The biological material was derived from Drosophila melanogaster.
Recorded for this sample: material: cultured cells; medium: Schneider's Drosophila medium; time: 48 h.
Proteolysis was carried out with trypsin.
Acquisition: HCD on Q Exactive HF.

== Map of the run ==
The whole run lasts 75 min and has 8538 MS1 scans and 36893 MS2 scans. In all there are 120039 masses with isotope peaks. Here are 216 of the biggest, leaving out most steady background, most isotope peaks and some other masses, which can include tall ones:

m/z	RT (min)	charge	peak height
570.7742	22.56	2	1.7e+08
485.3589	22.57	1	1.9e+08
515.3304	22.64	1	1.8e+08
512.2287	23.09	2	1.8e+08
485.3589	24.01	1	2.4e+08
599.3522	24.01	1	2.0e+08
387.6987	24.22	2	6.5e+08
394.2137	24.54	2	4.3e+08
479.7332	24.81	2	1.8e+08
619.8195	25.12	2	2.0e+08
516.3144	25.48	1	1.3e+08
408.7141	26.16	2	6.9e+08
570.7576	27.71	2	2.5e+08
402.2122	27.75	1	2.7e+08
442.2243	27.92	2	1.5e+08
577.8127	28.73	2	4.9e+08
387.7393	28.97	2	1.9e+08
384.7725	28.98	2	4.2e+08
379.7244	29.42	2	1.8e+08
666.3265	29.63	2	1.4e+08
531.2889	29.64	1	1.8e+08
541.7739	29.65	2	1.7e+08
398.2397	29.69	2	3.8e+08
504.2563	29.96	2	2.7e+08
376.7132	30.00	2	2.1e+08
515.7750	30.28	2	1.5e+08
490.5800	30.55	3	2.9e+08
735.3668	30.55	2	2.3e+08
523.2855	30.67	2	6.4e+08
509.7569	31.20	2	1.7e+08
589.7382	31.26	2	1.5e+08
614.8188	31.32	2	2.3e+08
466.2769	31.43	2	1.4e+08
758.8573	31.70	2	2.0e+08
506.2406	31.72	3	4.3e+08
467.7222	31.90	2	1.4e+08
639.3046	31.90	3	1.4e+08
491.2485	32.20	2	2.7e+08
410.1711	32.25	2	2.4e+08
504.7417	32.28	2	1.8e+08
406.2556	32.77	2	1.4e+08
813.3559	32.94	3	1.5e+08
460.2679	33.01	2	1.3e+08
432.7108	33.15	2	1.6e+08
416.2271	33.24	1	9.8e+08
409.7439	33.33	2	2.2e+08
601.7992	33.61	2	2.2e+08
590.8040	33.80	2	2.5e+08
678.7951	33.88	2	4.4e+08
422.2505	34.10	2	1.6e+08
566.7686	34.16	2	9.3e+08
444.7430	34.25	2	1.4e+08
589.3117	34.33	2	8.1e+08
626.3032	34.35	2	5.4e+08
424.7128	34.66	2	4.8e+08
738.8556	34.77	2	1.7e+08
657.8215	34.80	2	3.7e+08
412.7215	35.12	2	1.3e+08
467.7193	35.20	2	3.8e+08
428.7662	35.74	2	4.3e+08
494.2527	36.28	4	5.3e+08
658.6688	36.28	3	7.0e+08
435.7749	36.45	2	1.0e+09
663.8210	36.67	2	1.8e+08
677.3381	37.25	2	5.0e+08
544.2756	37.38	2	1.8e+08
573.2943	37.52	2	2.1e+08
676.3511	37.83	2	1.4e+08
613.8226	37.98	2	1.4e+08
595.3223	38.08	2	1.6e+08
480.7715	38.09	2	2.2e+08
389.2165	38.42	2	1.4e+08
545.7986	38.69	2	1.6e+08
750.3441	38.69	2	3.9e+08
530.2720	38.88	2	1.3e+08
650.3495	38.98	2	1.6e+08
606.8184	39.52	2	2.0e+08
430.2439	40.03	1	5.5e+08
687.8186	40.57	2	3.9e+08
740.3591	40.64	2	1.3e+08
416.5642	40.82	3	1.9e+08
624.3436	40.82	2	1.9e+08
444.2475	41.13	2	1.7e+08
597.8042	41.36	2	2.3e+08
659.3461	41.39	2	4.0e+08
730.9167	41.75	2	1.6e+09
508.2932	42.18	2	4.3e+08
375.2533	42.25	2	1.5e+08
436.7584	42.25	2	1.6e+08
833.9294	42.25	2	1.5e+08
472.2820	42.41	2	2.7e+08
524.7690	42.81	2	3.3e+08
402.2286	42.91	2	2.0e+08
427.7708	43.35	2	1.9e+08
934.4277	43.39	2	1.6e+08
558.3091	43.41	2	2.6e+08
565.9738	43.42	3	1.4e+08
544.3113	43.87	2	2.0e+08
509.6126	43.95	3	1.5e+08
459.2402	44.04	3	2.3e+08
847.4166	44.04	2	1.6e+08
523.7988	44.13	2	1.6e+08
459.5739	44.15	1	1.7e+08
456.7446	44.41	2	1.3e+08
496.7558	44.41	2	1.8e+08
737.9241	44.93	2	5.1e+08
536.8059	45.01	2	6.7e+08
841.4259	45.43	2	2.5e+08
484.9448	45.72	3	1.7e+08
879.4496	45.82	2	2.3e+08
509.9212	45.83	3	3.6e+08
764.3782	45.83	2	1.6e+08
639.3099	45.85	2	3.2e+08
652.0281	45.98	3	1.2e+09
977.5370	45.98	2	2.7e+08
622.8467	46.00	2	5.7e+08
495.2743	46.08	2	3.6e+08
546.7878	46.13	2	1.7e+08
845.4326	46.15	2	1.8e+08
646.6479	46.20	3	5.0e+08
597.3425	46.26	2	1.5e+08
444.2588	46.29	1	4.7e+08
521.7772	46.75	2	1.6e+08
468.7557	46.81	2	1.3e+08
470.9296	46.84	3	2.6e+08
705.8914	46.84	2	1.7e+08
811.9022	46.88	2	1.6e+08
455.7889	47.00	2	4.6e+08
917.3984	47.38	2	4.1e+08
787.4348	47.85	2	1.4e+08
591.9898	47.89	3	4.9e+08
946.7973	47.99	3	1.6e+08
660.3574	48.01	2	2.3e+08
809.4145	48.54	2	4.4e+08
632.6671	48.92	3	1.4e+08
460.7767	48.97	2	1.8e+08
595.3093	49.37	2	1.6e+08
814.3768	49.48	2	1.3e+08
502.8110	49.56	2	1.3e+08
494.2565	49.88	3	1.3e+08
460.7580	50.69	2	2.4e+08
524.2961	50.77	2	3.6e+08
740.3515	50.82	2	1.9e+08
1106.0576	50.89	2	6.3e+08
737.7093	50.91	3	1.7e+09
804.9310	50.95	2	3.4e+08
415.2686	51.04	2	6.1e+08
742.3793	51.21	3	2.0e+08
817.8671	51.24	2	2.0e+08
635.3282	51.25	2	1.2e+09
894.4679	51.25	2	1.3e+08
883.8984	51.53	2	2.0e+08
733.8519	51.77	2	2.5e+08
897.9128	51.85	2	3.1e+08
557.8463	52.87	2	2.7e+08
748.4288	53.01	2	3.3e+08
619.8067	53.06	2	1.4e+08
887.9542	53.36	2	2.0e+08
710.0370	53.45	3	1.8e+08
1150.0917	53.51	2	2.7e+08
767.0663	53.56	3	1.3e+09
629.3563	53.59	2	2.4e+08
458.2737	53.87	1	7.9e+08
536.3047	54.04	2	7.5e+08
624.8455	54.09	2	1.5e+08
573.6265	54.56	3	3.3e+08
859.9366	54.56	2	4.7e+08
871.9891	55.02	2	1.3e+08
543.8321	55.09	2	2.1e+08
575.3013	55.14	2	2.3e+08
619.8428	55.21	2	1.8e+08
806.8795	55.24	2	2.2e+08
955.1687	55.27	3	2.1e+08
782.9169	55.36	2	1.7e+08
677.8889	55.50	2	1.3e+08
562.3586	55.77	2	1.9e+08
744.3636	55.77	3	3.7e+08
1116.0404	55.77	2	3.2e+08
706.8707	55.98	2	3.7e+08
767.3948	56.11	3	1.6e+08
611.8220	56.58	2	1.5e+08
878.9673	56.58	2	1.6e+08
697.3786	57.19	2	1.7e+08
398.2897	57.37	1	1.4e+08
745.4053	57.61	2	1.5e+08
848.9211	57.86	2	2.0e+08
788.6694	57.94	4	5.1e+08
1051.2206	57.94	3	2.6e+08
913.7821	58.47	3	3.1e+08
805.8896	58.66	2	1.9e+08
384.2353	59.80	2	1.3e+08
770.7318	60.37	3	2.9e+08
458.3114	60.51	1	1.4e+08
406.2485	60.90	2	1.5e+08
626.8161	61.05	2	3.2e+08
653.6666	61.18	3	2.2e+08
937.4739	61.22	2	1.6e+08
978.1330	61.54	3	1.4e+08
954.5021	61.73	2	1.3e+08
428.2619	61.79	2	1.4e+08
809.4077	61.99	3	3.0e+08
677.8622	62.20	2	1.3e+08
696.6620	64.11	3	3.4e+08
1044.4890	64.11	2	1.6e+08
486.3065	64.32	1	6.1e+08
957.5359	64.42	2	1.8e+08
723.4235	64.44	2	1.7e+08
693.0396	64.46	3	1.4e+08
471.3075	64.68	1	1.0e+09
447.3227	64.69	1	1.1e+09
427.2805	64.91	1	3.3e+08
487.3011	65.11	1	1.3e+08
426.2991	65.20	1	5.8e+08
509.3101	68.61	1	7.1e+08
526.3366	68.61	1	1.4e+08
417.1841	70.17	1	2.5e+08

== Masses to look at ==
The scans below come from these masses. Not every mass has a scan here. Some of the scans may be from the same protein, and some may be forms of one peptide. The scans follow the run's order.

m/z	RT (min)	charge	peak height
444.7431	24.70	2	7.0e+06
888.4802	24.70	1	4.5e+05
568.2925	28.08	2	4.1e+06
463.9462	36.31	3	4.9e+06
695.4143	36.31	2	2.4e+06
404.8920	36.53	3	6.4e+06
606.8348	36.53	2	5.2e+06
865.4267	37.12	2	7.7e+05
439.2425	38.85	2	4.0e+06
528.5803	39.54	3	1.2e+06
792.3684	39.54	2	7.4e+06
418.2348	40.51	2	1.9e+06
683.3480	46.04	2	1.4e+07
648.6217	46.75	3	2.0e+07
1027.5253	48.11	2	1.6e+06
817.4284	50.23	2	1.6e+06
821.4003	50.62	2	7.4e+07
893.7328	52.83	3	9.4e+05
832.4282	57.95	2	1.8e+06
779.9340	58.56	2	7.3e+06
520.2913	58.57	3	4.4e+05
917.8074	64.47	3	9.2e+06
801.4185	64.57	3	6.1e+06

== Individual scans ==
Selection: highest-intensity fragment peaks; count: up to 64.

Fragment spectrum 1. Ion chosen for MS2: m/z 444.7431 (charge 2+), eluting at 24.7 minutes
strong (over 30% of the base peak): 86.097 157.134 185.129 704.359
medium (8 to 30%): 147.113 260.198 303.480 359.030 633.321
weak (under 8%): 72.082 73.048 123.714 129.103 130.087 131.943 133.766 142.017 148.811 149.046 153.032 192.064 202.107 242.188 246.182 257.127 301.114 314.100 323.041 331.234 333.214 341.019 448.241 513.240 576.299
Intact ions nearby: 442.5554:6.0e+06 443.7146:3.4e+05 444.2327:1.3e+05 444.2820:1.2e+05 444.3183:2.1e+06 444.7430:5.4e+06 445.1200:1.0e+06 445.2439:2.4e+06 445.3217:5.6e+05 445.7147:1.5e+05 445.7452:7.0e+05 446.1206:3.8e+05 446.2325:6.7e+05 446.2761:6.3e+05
Candidate: ALAGQDSVK
Assignment confidence: 99%
Protein: Armadillo repeat-containing protein 6 homolog (CG5721, Q7K486)
Fragment matches: imm. V at 72.082 | imm. L/I at 86.097 | y1-18 at 129.103 | y1-17 at 130.087 | y1 at 147.113 | a2 at 157.134 | b2 at 185.129 | y2 at 246.182 | int(AGQ) at 257.127 | int(GQD) at 301.114 | y3 at 333.214 | y4 at 448.241 | y5 at 576.299 | y6 at 633.321 | y7 at 704.359

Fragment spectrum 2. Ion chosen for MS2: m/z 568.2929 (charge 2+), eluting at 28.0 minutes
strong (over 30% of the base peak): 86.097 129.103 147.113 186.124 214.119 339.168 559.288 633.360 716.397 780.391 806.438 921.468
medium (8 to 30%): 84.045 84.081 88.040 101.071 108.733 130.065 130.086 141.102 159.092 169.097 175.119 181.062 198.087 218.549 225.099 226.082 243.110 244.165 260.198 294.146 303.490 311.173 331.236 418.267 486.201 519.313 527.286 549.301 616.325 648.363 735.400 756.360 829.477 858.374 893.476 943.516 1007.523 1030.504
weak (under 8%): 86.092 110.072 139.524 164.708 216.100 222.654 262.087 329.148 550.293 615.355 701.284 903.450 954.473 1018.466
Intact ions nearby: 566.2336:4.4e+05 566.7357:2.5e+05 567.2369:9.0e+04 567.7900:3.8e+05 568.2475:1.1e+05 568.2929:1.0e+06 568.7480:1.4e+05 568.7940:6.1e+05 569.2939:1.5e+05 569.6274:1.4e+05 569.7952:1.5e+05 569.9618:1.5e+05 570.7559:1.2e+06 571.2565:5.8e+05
Candidate: QNIM(ox)NTSALK
Assignment confidence: 99%
Protein: Armadillo repeat-containing protein 6 homolog (CG5721, Q7K486)
Fragment matches: imm. Q-17 at 84.045 | imm. K-17 at 84.081 | imm. L/I at 86.097 | a1 at 101.071 | y1-18 at 129.103 | y1-17 at 130.086 | y1 at 147.113 | int(NT-18) at 198.087 | int(NT) at 216.100 | b2-18 at 225.099 | b2-17 at 226.082 | b2 at 243.110 | y2 at 260.198 | int(M(ox)N) at 262.087 | y3 at 331.236 | b3-17 at 339.168 | y4 at 418.267 | b4-17 at 486.201 | y5 at 519.313 | precursor-18^2+ at 559.288 | y6 at 633.360 | y7-64 at 716.397 | y7 at 780.391 | y8-64 at 829.477 | b8-18 at 858.374 | y8 at 893.476 | y9 at 1007.523

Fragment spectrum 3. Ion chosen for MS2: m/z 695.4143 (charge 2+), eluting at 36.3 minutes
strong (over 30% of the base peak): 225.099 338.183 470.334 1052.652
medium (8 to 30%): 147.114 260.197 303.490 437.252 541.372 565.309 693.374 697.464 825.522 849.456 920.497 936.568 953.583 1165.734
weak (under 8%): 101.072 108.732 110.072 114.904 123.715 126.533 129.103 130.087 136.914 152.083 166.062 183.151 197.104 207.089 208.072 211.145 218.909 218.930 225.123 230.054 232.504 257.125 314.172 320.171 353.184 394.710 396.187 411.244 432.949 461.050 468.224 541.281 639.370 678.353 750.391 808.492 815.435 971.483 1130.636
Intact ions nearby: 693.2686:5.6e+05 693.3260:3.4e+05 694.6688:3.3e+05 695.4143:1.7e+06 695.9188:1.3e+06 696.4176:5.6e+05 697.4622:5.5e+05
Candidate: SHIVQQGVAPIIK
Assignment confidence: 99%
Protein: Armadillo repeat-containing protein 6 homolog (CG5721, Q7K486)
Fragment matches: imm. Q at 101.072 | imm. H at 110.072 | y1-18 at 129.103 | y1-17 at 130.087 | y1 at 147.114 | int(PI-28) at 183.151 | a2 at 197.104 | b2-18 at 207.089 | int(PI) at 211.145 | b2 at 225.099 | int(QQ) at 257.125 | y2 at 260.197 | b3-18 at 320.171 | b3 at 338.183 | b4 at 437.252 | y4 at 470.334 | y5 at 541.372 | b5 at 565.309 | b6 at 693.374 | y7 at 697.464 | b7 at 750.391 | y8-17 at 808.492 | y8 at 825.522 | b8 at 849.456 | b9 at 920.497 | y9 at 953.583 | y10 at 1052.652 | b11 at 1130.636 | y11 at 1165.734

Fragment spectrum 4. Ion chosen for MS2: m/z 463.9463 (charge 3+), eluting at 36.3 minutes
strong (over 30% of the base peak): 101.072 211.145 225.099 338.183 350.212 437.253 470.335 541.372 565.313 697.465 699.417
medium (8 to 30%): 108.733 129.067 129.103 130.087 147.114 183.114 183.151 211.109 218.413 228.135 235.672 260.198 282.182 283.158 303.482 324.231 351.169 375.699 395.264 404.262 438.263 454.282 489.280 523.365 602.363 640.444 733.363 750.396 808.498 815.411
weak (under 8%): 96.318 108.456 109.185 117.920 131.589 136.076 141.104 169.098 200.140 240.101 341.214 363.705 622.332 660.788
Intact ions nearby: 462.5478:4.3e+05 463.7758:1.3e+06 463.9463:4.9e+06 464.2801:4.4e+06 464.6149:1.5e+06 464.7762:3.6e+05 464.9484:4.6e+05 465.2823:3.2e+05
Same neutral mass as scan 3, at another charge and at about the same time. Recurring here: scan 3's b4, b5, b7, y1, y2, y4, y5 and y7.
Candidate: SHIVQQGVAPIIK
Assignment confidence: 99%
Protein: Armadillo repeat-containing protein 6 homolog (CG5721, Q7K486)
Fragment matches: imm. Q at 101.072 | y1-18 at 129.103 | y1-17 at 130.087 | int(AP-28) at 141.104 | y1 at 147.114 | int(AP) at 169.098 | int(PI-28) at 183.151 | int(VQ-28) at 200.140 | int(PI) at 211.145 | b2 at 225.099 | int(VQ) at 228.135 | y4^2+ at 235.672 | y2 at 260.198 | int(API) at 282.182 | b5^2+ at 283.158 | int(PII) at 324.231 | b3 at 338.183 | b7^2+ at 375.699 | int(APII) at 395.264 | b4 at 437.253 | y4 at 470.335 | y5 at 541.372 | b5 at 565.313 | y6 at 640.444 | y7 at 697.465 | b7-17 at 733.363 | b7 at 750.396 | y8-17 at 808.498

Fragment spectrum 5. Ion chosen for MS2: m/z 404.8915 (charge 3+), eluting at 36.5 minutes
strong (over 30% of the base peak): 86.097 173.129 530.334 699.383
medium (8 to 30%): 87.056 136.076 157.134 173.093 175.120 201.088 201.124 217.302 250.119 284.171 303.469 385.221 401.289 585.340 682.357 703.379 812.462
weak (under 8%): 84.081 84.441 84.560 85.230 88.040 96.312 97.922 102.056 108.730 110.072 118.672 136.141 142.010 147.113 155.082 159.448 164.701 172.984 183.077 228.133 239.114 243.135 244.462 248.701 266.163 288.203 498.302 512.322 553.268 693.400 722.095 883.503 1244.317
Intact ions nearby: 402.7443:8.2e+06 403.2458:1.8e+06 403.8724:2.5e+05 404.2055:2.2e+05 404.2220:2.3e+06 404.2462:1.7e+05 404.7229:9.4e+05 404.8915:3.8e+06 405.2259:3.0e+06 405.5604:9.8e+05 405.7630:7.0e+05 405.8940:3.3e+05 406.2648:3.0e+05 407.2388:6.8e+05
Candidate: SLEAINSLTHK
Assignment confidence: 99%
Protein: Armadillo repeat-containing protein 6 homolog (CG5721, Q7K486)
Fragment matches: imm. K-17 at 84.081 | imm. L/I at 86.097 | imm. N at 87.056 | imm. E at 102.056 | imm. H at 110.072 | y1 at 147.113 | int(EA-28) at 173.093 | a2 at 173.129 | int(EA-18) at 183.077 | int(EA) at 201.088 | b2 at 201.124 | int(IN) at 228.133 | int(TH) at 239.114 | int(LE) at 243.135 | y2-18 at 266.163 | y2 at 284.171 | y3 at 385.221 | y4 at 498.302 | y5 at 585.340 | y6-17 at 682.357 | y6 at 699.383 | y7 at 812.462 | y8 at 883.503

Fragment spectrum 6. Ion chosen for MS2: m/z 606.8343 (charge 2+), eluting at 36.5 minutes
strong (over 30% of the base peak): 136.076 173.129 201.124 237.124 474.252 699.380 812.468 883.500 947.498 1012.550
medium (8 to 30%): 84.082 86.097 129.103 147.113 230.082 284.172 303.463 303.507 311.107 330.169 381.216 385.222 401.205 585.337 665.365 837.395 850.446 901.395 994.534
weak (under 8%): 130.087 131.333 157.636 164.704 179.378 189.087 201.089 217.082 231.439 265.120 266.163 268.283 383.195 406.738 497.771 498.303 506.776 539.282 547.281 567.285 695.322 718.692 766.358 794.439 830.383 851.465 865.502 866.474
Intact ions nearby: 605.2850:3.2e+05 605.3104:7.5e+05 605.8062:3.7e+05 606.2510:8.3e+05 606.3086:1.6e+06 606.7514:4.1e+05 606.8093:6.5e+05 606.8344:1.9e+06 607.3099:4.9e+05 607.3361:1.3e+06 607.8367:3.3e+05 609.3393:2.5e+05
Same neutral mass as scan 5, at another charge and at about the same time. Shared peaks include scan 5's y1, y2, y3, y4, y5, y6, y7 and y8.
Candidate: SLEAINSLTHK
Assignment confidence: 99%
Protein: Armadillo repeat-containing protein 6 homolog (CG5721, Q7K486)
Fragment matches: imm. K-17 at 84.082 | imm. L/I at 86.097 | y1-18 at 129.103 | y1-17 at 130.087 | y1 at 147.113 | a2 at 173.129 | int(EA) at 201.089 | b2 at 201.124 | y2-18 at 266.163 | y2 at 284.172 | b3 at 330.169 | b4-18 at 383.195 | y3 at 385.222 | b4 at 401.205 | y7^2+ at 406.738 | y9-18^2+ at 497.771 | y4 at 498.303 | y9^2+ at 506.776 | y5 at 585.337 | y6 at 699.380 | y7-18 at 794.439 | y7 at 812.468 | y8-18 at 865.502 | y8-17 at 866.474 | y8 at 883.500 | y9-18 at 994.534 | y9 at 1012.550
Probably mixed in: TYPGQGQVSFK, 2+, precursor 606.31. Ions: b2 at 265.120 | y3 at 381.216 | y6 at 665.365 | y8 at 850.446 | y9 at 947.498

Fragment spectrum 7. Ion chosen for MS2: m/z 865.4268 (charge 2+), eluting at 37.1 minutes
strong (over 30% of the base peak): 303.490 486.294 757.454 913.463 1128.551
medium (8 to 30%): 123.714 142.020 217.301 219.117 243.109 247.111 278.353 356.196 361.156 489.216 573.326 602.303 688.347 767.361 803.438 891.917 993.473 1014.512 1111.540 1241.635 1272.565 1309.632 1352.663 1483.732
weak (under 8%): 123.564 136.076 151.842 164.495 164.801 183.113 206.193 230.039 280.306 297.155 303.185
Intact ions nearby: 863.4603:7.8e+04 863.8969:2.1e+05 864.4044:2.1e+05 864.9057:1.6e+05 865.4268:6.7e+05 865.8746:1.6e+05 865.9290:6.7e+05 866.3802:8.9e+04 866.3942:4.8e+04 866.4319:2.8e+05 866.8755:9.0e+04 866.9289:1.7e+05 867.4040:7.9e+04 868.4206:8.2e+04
Candidate: M(ox)VNQLNTPQDSPELK
Assignment confidence: 99%
Protein: LD23667p (Syx7, Q7K0X9)
Fragment matches: b2-64 at 183.113 | a2 at 219.117 | int(NQ) at 243.109 | b2 at 247.111 | b3-64 at 297.155 | int(NQL) at 356.196 | b3 at 361.156 | y4 at 486.294 | b4 at 489.216 | y5 at 573.326 | b5 at 602.303 | y6 at 688.347 | y8 at 913.463 | y9 at 1014.512 | y10-17 at 1111.540 | y10 at 1128.551 | y11 at 1241.635 | y12-17 at 1352.663 | y13 at 1483.732

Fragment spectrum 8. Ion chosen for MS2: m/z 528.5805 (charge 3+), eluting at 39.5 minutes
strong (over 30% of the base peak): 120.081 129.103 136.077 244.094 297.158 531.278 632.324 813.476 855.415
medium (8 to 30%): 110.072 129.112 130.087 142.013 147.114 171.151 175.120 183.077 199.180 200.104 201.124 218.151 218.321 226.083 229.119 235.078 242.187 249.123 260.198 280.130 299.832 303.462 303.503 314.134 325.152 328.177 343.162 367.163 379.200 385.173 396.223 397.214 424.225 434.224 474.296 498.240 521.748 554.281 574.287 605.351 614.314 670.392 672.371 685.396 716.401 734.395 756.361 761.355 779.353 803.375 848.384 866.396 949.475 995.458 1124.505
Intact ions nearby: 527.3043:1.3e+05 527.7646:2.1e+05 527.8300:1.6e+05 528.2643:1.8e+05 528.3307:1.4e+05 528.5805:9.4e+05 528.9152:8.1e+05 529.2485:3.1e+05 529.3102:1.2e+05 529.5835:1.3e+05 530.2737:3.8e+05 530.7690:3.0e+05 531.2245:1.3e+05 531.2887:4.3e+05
Candidate: ENVVEFSM(ox)TPSEAK
Assignment confidence: 99%
Protein: Armadillo repeat-containing protein 6 homolog (CG5721, Q7K486)
Fragment matches: imm. F at 120.081 | y1-18 at 129.103 | y1-17 at 130.087 | y1 at 147.114 | y2-17 at 201.124 | y2 at 218.151 | b2-18 at 226.083 | b2 at 244.094 | int(PSE) at 314.134 | b3-18 at 325.152 | b3 at 343.162 | int(PSEA) at 385.173 | b4-18 at 424.225 | y4 at 434.224 | y5 at 531.278 | y6-18 at 614.314 | y6 at 632.324 | y7-18 at 761.355 | y7 at 779.353 | y8-18 at 848.384 | y8 at 866.396 | y9-18 at 995.458 | y10-18 at 1124.505

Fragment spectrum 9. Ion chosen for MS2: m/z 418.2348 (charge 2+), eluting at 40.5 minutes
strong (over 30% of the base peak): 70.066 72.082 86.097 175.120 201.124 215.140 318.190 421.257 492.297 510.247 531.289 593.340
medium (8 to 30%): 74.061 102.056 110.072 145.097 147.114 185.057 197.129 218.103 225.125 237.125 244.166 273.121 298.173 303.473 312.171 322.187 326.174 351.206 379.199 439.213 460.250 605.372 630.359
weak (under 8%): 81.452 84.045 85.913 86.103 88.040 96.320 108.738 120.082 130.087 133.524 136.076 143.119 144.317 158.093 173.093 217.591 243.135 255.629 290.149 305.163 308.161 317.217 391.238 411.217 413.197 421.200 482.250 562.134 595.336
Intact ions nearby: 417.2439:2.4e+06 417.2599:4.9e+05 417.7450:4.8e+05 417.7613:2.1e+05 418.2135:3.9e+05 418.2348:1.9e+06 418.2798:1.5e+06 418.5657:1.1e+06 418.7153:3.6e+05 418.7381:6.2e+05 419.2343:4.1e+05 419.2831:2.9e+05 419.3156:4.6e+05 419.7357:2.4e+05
Candidate: ELTAVFR
Assignment confidence: 80%
Protein: Armadillo repeat-containing protein 6 homolog (CG5721, Q7K486), if the peptide is right
Fragment matches: imm. V at 72.082 | imm. T at 74.061 | imm. E-18 at 84.045 | imm. L/I at 86.097 | a1 at 102.056 | imm. F at 120.082 | int(TA-28) at 145.097 | y1-17 at 158.093 | int(TA) at 173.093 | y1 at 175.120 | a2 at 215.140 | b2-18 at 225.125 | b2 at 243.135 | y2-17 at 305.163 | y2 at 322.187 | b3-18 at 326.174 | y3 at 421.257 | y4 at 492.297 | y5 at 593.340

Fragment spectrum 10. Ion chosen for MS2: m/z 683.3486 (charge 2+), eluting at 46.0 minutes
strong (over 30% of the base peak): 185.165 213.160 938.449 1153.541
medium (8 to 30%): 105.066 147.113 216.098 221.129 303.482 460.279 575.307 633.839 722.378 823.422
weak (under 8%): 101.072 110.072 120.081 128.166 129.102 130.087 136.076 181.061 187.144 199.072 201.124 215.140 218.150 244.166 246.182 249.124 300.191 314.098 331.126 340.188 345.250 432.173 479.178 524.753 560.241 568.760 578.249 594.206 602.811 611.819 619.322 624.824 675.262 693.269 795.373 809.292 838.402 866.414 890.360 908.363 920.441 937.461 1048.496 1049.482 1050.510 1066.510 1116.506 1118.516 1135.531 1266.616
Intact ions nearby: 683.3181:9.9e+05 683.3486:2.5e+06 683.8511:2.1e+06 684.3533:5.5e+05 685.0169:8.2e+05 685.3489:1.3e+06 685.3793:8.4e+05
Candidate: VISQDTFDDVVK
Assignment confidence: 99%
Protein: Armadillo repeat-containing protein 6 homolog (CG5721, Q7K486)
Fragment matches: imm. Q at 101.072 | imm. F at 120.081 | y1-18 at 129.102 | y1-17 at 130.087 | y1 at 147.113 | a2 at 185.165 | int(IS) at 201.124 | b2 at 213.160 | int(SQ) at 216.098 | int(TF-28) at 221.129 | y2 at 246.182 | int(TF) at 249.124 | b3 at 300.191 | int(SQD) at 331.126 | y3 at 345.250 | int(SQDT) at 432.173 | y4 at 460.279 | int(DTFD) at 479.178 | y9-18^2+ at 524.753 | y10-17^2+ at 568.760 | y5 at 575.307 | y6 at 722.378 | y7 at 823.422 | y8-18 at 920.441 | y8 at 938.449 | y9-18 at 1048.496 | y9-17 at 1049.482 | y9 at 1066.510 | y10-18 at 1135.531 | y10 at 1153.541 | y11 at 1266.616

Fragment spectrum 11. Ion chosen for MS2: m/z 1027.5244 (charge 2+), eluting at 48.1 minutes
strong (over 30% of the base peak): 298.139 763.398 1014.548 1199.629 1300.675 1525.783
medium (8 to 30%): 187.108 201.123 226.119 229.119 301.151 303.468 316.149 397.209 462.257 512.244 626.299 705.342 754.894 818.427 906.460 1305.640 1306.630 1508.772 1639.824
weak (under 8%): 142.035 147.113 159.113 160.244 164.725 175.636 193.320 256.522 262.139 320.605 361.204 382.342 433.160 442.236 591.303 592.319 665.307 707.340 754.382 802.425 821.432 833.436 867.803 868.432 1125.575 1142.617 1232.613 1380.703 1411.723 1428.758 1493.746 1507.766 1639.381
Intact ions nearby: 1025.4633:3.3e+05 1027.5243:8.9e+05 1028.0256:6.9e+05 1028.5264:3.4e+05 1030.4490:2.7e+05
Candidate: DLSVNPQTGQPVINETVDK
Assignment confidence: 99%
Protein: Armadillo repeat-containing protein 6 homolog (CG5721, Q7K486)
Fragment matches: y1 at 147.113 | int(SV-28) at 159.113 | int(SV) at 187.108 | a2 at 201.123 | int(PQ) at 226.119 | b2 at 229.119 | y2 at 262.139 | b3-18 at 298.139 | int(SVN) at 301.151 | b3 at 316.149 | y3 at 361.204 | b4-18 at 397.209 | y4 at 462.257 | b5-17 at 512.244 | y5 at 591.303 | y6 at 705.342 | b7 at 754.382 | y14-17^2+ at 754.894 | y14^2+ at 763.398 | y7 at 818.427 | y9 at 1014.548 | y10-17 at 1125.575 | y10 at 1142.617 | y11 at 1199.629 | y12 at 1300.675 | y13-17 at 1411.723 | y13 at 1428.758 | y14-18 at 1507.766 | y14-17 at 1508.772 | y14 at 1525.783 | y15 at 1639.824

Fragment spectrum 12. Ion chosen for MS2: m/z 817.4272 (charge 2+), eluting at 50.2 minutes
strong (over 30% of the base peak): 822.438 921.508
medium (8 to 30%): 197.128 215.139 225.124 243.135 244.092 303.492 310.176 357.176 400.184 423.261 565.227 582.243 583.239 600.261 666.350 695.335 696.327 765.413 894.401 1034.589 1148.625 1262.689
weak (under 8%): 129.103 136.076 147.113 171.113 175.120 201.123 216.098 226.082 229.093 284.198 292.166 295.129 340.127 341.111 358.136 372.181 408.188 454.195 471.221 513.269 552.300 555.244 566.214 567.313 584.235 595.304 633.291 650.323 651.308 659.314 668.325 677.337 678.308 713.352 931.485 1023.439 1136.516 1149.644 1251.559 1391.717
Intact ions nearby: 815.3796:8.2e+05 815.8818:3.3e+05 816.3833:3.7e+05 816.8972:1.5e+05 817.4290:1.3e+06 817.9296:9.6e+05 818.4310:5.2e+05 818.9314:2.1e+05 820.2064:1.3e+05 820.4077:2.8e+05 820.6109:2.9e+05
Candidate: ELENNIVGVNEIYK
Assignment confidence: 99%
Protein: LD23667p (Syx7, Q7K0X9)
Fragment matches: y1-18 at 129.103 | imm. Y at 136.076 | y1 at 147.113 | a2 at 215.139 | int(EN-28) at 216.098 | b2-18 at 225.124 | int(EN-18) at 226.082 | int(NN) at 229.093 | b2 at 243.135 | int(EN) at 244.092 | y2-18 at 292.166 | y2 at 310.176 | int(ENN-18) at 340.127 | int(LEN) at 357.176 | int(ENN) at 358.136 | b3 at 372.181 | int(GVNE) at 400.184 | y3 at 423.261 | int(LENN) at 471.221 | y4 at 552.300 | b5-18 at 582.243 | b5-17 at 583.239 | b5 at 600.261 | y5 at 666.350 | b6-18 at 695.335 | b6-17 at 696.327 | b6 at 713.352 | y6 at 765.413 | y7 at 822.438 | y8 at 921.508 | y9 at 1034.589 | y10 at 1148.625 | y11 at 1262.689 | y12 at 1391.717

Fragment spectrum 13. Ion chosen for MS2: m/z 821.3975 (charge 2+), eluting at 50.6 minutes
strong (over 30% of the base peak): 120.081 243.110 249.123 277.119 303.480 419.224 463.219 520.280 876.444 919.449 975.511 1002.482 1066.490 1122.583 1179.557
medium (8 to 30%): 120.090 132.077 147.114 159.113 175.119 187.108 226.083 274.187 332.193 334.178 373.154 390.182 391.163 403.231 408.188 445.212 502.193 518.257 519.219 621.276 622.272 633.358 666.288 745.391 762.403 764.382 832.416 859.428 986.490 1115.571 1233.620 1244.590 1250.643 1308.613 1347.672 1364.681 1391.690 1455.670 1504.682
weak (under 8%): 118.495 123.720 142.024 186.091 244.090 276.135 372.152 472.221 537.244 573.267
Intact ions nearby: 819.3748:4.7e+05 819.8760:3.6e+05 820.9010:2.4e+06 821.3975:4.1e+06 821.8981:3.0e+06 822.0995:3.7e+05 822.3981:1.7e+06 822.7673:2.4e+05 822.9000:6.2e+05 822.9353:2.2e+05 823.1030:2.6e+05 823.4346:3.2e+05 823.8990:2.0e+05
Candidate: SVFEIM(ox)SSNLDEVR
Assignment confidence: 99%
Protein: Armadillo repeat-containing protein 6 homolog (CG5721, Q7K486)
Fragment matches: imm. F at 120.081 | a2 at 159.113 | y1 at 175.119 | b2 at 187.108 | y2 at 274.187 | b3 at 334.178 | y3 at 403.231 | b4-18 at 445.212 | b4 at 463.219 | y4 at 518.257 | y6 at 745.391 | y7 at 832.416 | y8 at 919.449 | y9-64 at 1002.482 | y9 at 1066.490 | y10-64 at 1115.571 | y11 at 1308.613 | y12-64 at 1391.690 | y12 at 1455.670
Probably mixed in: FENQFVNEITSGQK, 2+, precursor 820.90. Ions: y1 at 147.114 | b2 at 277.119 | y3 at 332.193 | b3 at 391.163 | y4 at 419.224 | b4 at 519.219 | y6 at 633.358 | b5 at 666.288 | y7 at 762.403 | y8 at 876.444 | y9 at 975.511 | y10 at 1122.583 | y11 at 1250.643 | y12 at 1364.681

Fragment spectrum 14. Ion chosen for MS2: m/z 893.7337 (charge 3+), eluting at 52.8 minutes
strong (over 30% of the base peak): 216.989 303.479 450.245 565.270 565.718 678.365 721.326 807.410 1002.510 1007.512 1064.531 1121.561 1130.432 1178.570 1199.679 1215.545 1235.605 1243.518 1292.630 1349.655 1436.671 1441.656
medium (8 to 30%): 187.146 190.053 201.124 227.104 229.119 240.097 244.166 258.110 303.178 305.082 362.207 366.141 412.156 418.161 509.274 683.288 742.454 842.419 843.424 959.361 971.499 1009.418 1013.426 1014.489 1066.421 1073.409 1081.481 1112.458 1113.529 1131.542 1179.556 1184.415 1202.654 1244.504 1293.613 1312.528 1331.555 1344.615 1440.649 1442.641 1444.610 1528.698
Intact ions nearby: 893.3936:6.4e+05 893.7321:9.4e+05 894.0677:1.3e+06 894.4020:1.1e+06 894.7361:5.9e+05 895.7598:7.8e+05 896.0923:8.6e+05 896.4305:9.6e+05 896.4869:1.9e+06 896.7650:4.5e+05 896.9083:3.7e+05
Candidate: (ac)-M(ox)DLQHM(ox)ENGLSGGGGGGLSEIDFQR
Assignment confidence: 99%
Protein: LD23667p (Syx7, Q7K0X9)
Fragment matches: b1 at 190.053 | int(LS) at 201.124 | int(DL) at 229.119 | y2 at 303.178 | b2 at 305.082 | b3 at 418.161 | y3 at 450.245 | y4 at 565.270 | b9^2+ at 565.718 | y5 at 678.365 | b5 at 683.288 | y6 at 807.410 | b7 at 959.361 | y8 at 1007.512 | y9 at 1064.531 | b8 at 1073.409 | y10 at 1121.561 | b9 at 1130.432 | y11 at 1178.570 | y23-17^2+ at 1179.556 | y12 at 1235.605 | b10 at 1243.518 | b24-17^2+ at 1244.504 | y13 at 1292.630 | b11-18 at 1312.528 | y14 at 1349.655 | y15 at 1436.671 | b13 at 1444.610
Probably mixed in: EQSPEDEQWFFAGSK, 2+, precursor 892.89. Ions: b2 at 258.110 | y4 at 362.207 | y5 at 509.274 | y7 at 842.419 | y12 at 1440.649

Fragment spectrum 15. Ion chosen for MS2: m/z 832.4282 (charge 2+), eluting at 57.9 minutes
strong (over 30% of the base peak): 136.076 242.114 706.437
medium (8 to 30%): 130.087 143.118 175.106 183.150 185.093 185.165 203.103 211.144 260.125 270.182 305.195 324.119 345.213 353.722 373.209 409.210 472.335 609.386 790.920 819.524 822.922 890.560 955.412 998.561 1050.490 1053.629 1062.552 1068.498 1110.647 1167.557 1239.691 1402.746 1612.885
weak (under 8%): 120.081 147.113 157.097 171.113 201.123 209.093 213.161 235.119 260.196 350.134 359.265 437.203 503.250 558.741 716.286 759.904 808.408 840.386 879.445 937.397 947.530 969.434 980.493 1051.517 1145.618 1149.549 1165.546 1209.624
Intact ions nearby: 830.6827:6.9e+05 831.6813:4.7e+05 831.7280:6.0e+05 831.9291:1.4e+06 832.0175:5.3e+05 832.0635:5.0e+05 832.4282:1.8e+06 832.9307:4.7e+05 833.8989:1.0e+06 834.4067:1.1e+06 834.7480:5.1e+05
Candidate: QPDLFDAEAM(ox)AVVLK via the M+1 peak
Assignment confidence: 90%
Protein: Armadillo repeat-containing protein 6 homolog (CG5721, Q7K486)
Fragment matches: imm. F at 120.081 | y1-17 at 130.087 | y1 at 147.113 | b2-17 at 209.093 | y2 at 260.196 | b3-17 at 324.119 | y3 at 359.265 | b4-17 at 437.203 | precursor-18^2+ at 822.922 | y9 at 947.530 | b9-18 at 969.434 | y10 at 1062.552 | y11-64 at 1145.618 | y11 at 1209.624

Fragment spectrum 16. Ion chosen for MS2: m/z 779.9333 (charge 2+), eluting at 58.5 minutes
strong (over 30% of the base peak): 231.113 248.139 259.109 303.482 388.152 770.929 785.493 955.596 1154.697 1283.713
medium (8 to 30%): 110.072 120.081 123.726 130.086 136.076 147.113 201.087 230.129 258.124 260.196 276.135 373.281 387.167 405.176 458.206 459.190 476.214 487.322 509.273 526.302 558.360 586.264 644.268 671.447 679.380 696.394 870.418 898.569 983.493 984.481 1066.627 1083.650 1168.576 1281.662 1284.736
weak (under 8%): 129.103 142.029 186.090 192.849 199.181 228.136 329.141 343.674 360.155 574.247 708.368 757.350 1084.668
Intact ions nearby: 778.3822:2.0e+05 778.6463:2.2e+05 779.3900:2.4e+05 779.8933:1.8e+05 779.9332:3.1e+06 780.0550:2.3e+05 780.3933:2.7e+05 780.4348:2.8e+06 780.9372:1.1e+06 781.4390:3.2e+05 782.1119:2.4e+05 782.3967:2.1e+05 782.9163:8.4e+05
Candidate: QFEAQGINLANIIK
Assignment confidence: 99%
Protein: Armadillo repeat-containing protein 6 homolog (CG5721, Q7K486)
Fragment matches: imm. F at 120.081 | y1-18 at 129.103 | y1-17 at 130.086 | y1 at 147.113 | int(EA) at 201.087 | int(IN) at 228.136 | a2 at 248.139 | b2-18 at 258.124 | b2-17 at 259.109 | y2 at 260.196 | b2 at 276.135 | y3 at 373.281 | b3-18 at 387.167 | b3-17 at 388.152 | b3 at 405.176 | b4-18 at 458.206 | b4-17 at 459.190 | b4 at 476.214 | y4 at 487.322 | y5 at 558.360 | b5-18 at 586.264 | b6-17 at 644.268 | y6 at 671.447 | b7-17 at 757.350 | precursor-18^2+ at 770.929 | y7 at 785.493 | b8-18 at 870.418 | y8 at 898.569 | y9 at 955.596 | b9-18 at 983.493 | b9-17 at 984.481 | y10-17 at 1066.627 | y10 at 1083.650 | y11 at 1154.697 | b11-18 at 1168.576 | b12-18 at 1281.662

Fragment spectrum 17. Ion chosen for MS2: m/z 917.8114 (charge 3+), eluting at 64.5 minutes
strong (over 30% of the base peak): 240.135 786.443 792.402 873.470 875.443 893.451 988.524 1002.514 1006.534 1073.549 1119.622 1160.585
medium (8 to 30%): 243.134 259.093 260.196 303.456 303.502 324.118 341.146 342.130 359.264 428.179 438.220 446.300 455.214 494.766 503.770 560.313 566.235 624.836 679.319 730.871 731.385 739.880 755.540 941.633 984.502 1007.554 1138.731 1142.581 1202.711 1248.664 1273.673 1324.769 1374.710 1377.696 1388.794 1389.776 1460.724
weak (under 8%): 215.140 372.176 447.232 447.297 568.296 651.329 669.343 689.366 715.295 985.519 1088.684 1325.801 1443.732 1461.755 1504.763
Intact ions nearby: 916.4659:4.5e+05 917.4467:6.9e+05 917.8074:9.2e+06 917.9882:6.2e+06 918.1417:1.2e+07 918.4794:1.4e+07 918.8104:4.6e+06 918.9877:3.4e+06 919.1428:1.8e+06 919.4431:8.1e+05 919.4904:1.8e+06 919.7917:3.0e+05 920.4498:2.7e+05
Candidate: NGAHDALITLLEETLSAESPNESVLK
Assignment confidence: 99%
Protein: Armadillo repeat-containing protein 6 homolog (CG5721, Q7K486)
Fragment matches: y4-17^2+ at 215.140 | int(LE) at 243.134 | int(EE) at 259.093 | y2 at 260.196 | int(PNE) at 341.146 | y3 at 359.264 | int(LEE) at 372.176 | int(ESPN) at 428.179 | b9-18^2+ at 438.220 | y4 at 446.300 | b9^2+ at 447.232 | b10-18^2+ at 494.766 | b10^2+ at 503.770 | b11^2+ at 560.313 | b6 at 566.235 | b12^2+ at 624.836 | b7 at 679.319 | b13^2+ at 689.366 | b14-18^2+ at 730.871 | b14^2+ at 739.880 | y7 at 786.443 | b8 at 792.402 | y8 at 873.470 | b9 at 893.451 | y9-18 at 984.502 | b10-18 at 988.524 | y9 at 1002.514 | b10 at 1006.534 | y10 at 1073.549 | b11 at 1119.622 | y11-18 at 1142.581 | y11 at 1160.585 | b12 at 1248.664 | y12 at 1273.673 | y13 at 1374.710 | b13 at 1377.696 | b14-18 at 1460.724

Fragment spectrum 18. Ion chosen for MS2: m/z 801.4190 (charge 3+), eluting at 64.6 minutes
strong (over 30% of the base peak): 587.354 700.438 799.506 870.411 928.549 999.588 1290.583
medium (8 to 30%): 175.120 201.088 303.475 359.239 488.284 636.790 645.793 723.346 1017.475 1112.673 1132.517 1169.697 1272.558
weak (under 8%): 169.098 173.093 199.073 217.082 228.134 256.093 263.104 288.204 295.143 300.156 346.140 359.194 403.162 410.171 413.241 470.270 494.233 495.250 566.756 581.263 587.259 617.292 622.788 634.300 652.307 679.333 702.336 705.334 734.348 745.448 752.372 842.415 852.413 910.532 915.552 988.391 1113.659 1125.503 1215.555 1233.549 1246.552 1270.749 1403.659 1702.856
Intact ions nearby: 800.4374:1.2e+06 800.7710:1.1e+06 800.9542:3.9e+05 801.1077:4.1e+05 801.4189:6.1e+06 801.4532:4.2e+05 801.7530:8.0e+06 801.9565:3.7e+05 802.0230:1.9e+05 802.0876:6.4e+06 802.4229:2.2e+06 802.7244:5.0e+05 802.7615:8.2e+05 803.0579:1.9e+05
Candidate: VQEHSAAFFDTGIAEVIVEALR
Assignment confidence: 99%
Protein: Armadillo repeat-containing protein 6 homolog (CG5721, Q7K486)
Fragment matches: int(AE-28) at 173.093 | y1 at 175.120 | int(DT-18) at 199.073 | int(AE) at 201.088 | int(DT) at 217.082 | b2 at 228.134 | int(FD) at 263.104 | y2 at 288.204 | int(FF) at 295.143 | int(AEV) at 300.156 | y3 at 359.239 | int(FFD) at 410.171 | int(IAEV) at 413.241 | y4-18 at 470.270 | y4 at 488.284 | b4 at 494.233 | b10^2+ at 566.756 | b5 at 581.263 | y5 at 587.354 | b11^2+ at 617.292 | b6-18 at 634.300 | b12-18^2+ at 636.790 | b12^2+ at 645.793 | b6 at 652.307 | y6 at 700.438 | b13^2+ at 702.336 | b7-18 at 705.334 | b7 at 723.346 | y7 at 799.506 | a8 at 842.415 | b8-18 at 852.413 | b8 at 870.411 | y8-18 at 910.532 | y8 at 928.549 | y9 at 999.588 | b9 at 1017.475 | y10 at 1112.673 | b10 at 1132.517 | y11 at 1169.697 | b11-18 at 1215.555 | b11 at 1233.549 | y12 at 1270.749 | b12-18 at 1272.558 | b12 at 1290.583 | b13 at 1403.659

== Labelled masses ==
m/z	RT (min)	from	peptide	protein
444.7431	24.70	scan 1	ALAGQDSVK	CG5721
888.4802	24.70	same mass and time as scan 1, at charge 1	ALAGQDSVK	CG5721
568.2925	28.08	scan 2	QNIM(ox)NTSALK	CG5721
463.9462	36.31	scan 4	SHIVQQGVAPIIK	CG5721
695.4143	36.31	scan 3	SHIVQQGVAPIIK	CG5721
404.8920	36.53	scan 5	SLEAINSLTHK	CG5721
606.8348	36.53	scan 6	SLEAINSLTHK	CG5721
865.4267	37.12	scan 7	M(ox)VNQLNTPQDSPELK	Syx7
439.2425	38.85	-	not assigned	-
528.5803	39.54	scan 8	ENVVEFSM(ox)TPSEAK	CG5721
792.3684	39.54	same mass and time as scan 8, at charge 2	ENVVEFSM(ox)TPSEAK	CG5721
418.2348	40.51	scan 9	ELTAVFR (uncertain)	CG5721, if the peptide is right
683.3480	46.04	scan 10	VISQDTFDDVVK	CG5721
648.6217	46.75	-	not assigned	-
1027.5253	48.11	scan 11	DLSVNPQTGQPVINETVDK	CG5721
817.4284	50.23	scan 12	ELENNIVGVNEIYK	Syx7
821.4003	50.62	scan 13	SVFEIM(ox)SSNLDEVR	CG5721
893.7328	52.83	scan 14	(ac)-M(ox)DLQHM(ox)ENGLSGGGGGGLSEIDFQR	Syx7
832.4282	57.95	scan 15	QPDLFDAEAM(ox)AVVLK via the M+1 peak	CG5721
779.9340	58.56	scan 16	QFEAQGINLANIIK	CG5721
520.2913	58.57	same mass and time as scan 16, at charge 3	QFEAQGINLANIIK	CG5721
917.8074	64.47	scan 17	NGAHDALITLLEETLSAESPNESVLK	CG5721
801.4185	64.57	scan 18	VQEHSAAFFDTGIAEVIVEALR	CG5721

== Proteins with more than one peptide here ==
- Scans 1, 2, 3, 4, 5, 6, 8, 10, 11, 13, 15, 16, 17 and 18: 12 peptides of Armadillo repeat-containing protein 6 homolog (CG5721, Q7K486). These scans cover residues 4-29, 35-67, 106-131, 133-158, 189-198, 291-304, 315-336 and 363-384 of its 464 residues. Scan 9 may belong here too.
- Scans 7, 12 and 14: 3 peptides of LD23667p (Syx7, Q7K0X9). These scans cover residues 1-25, 47-61 and 197-210 of its 282 residues.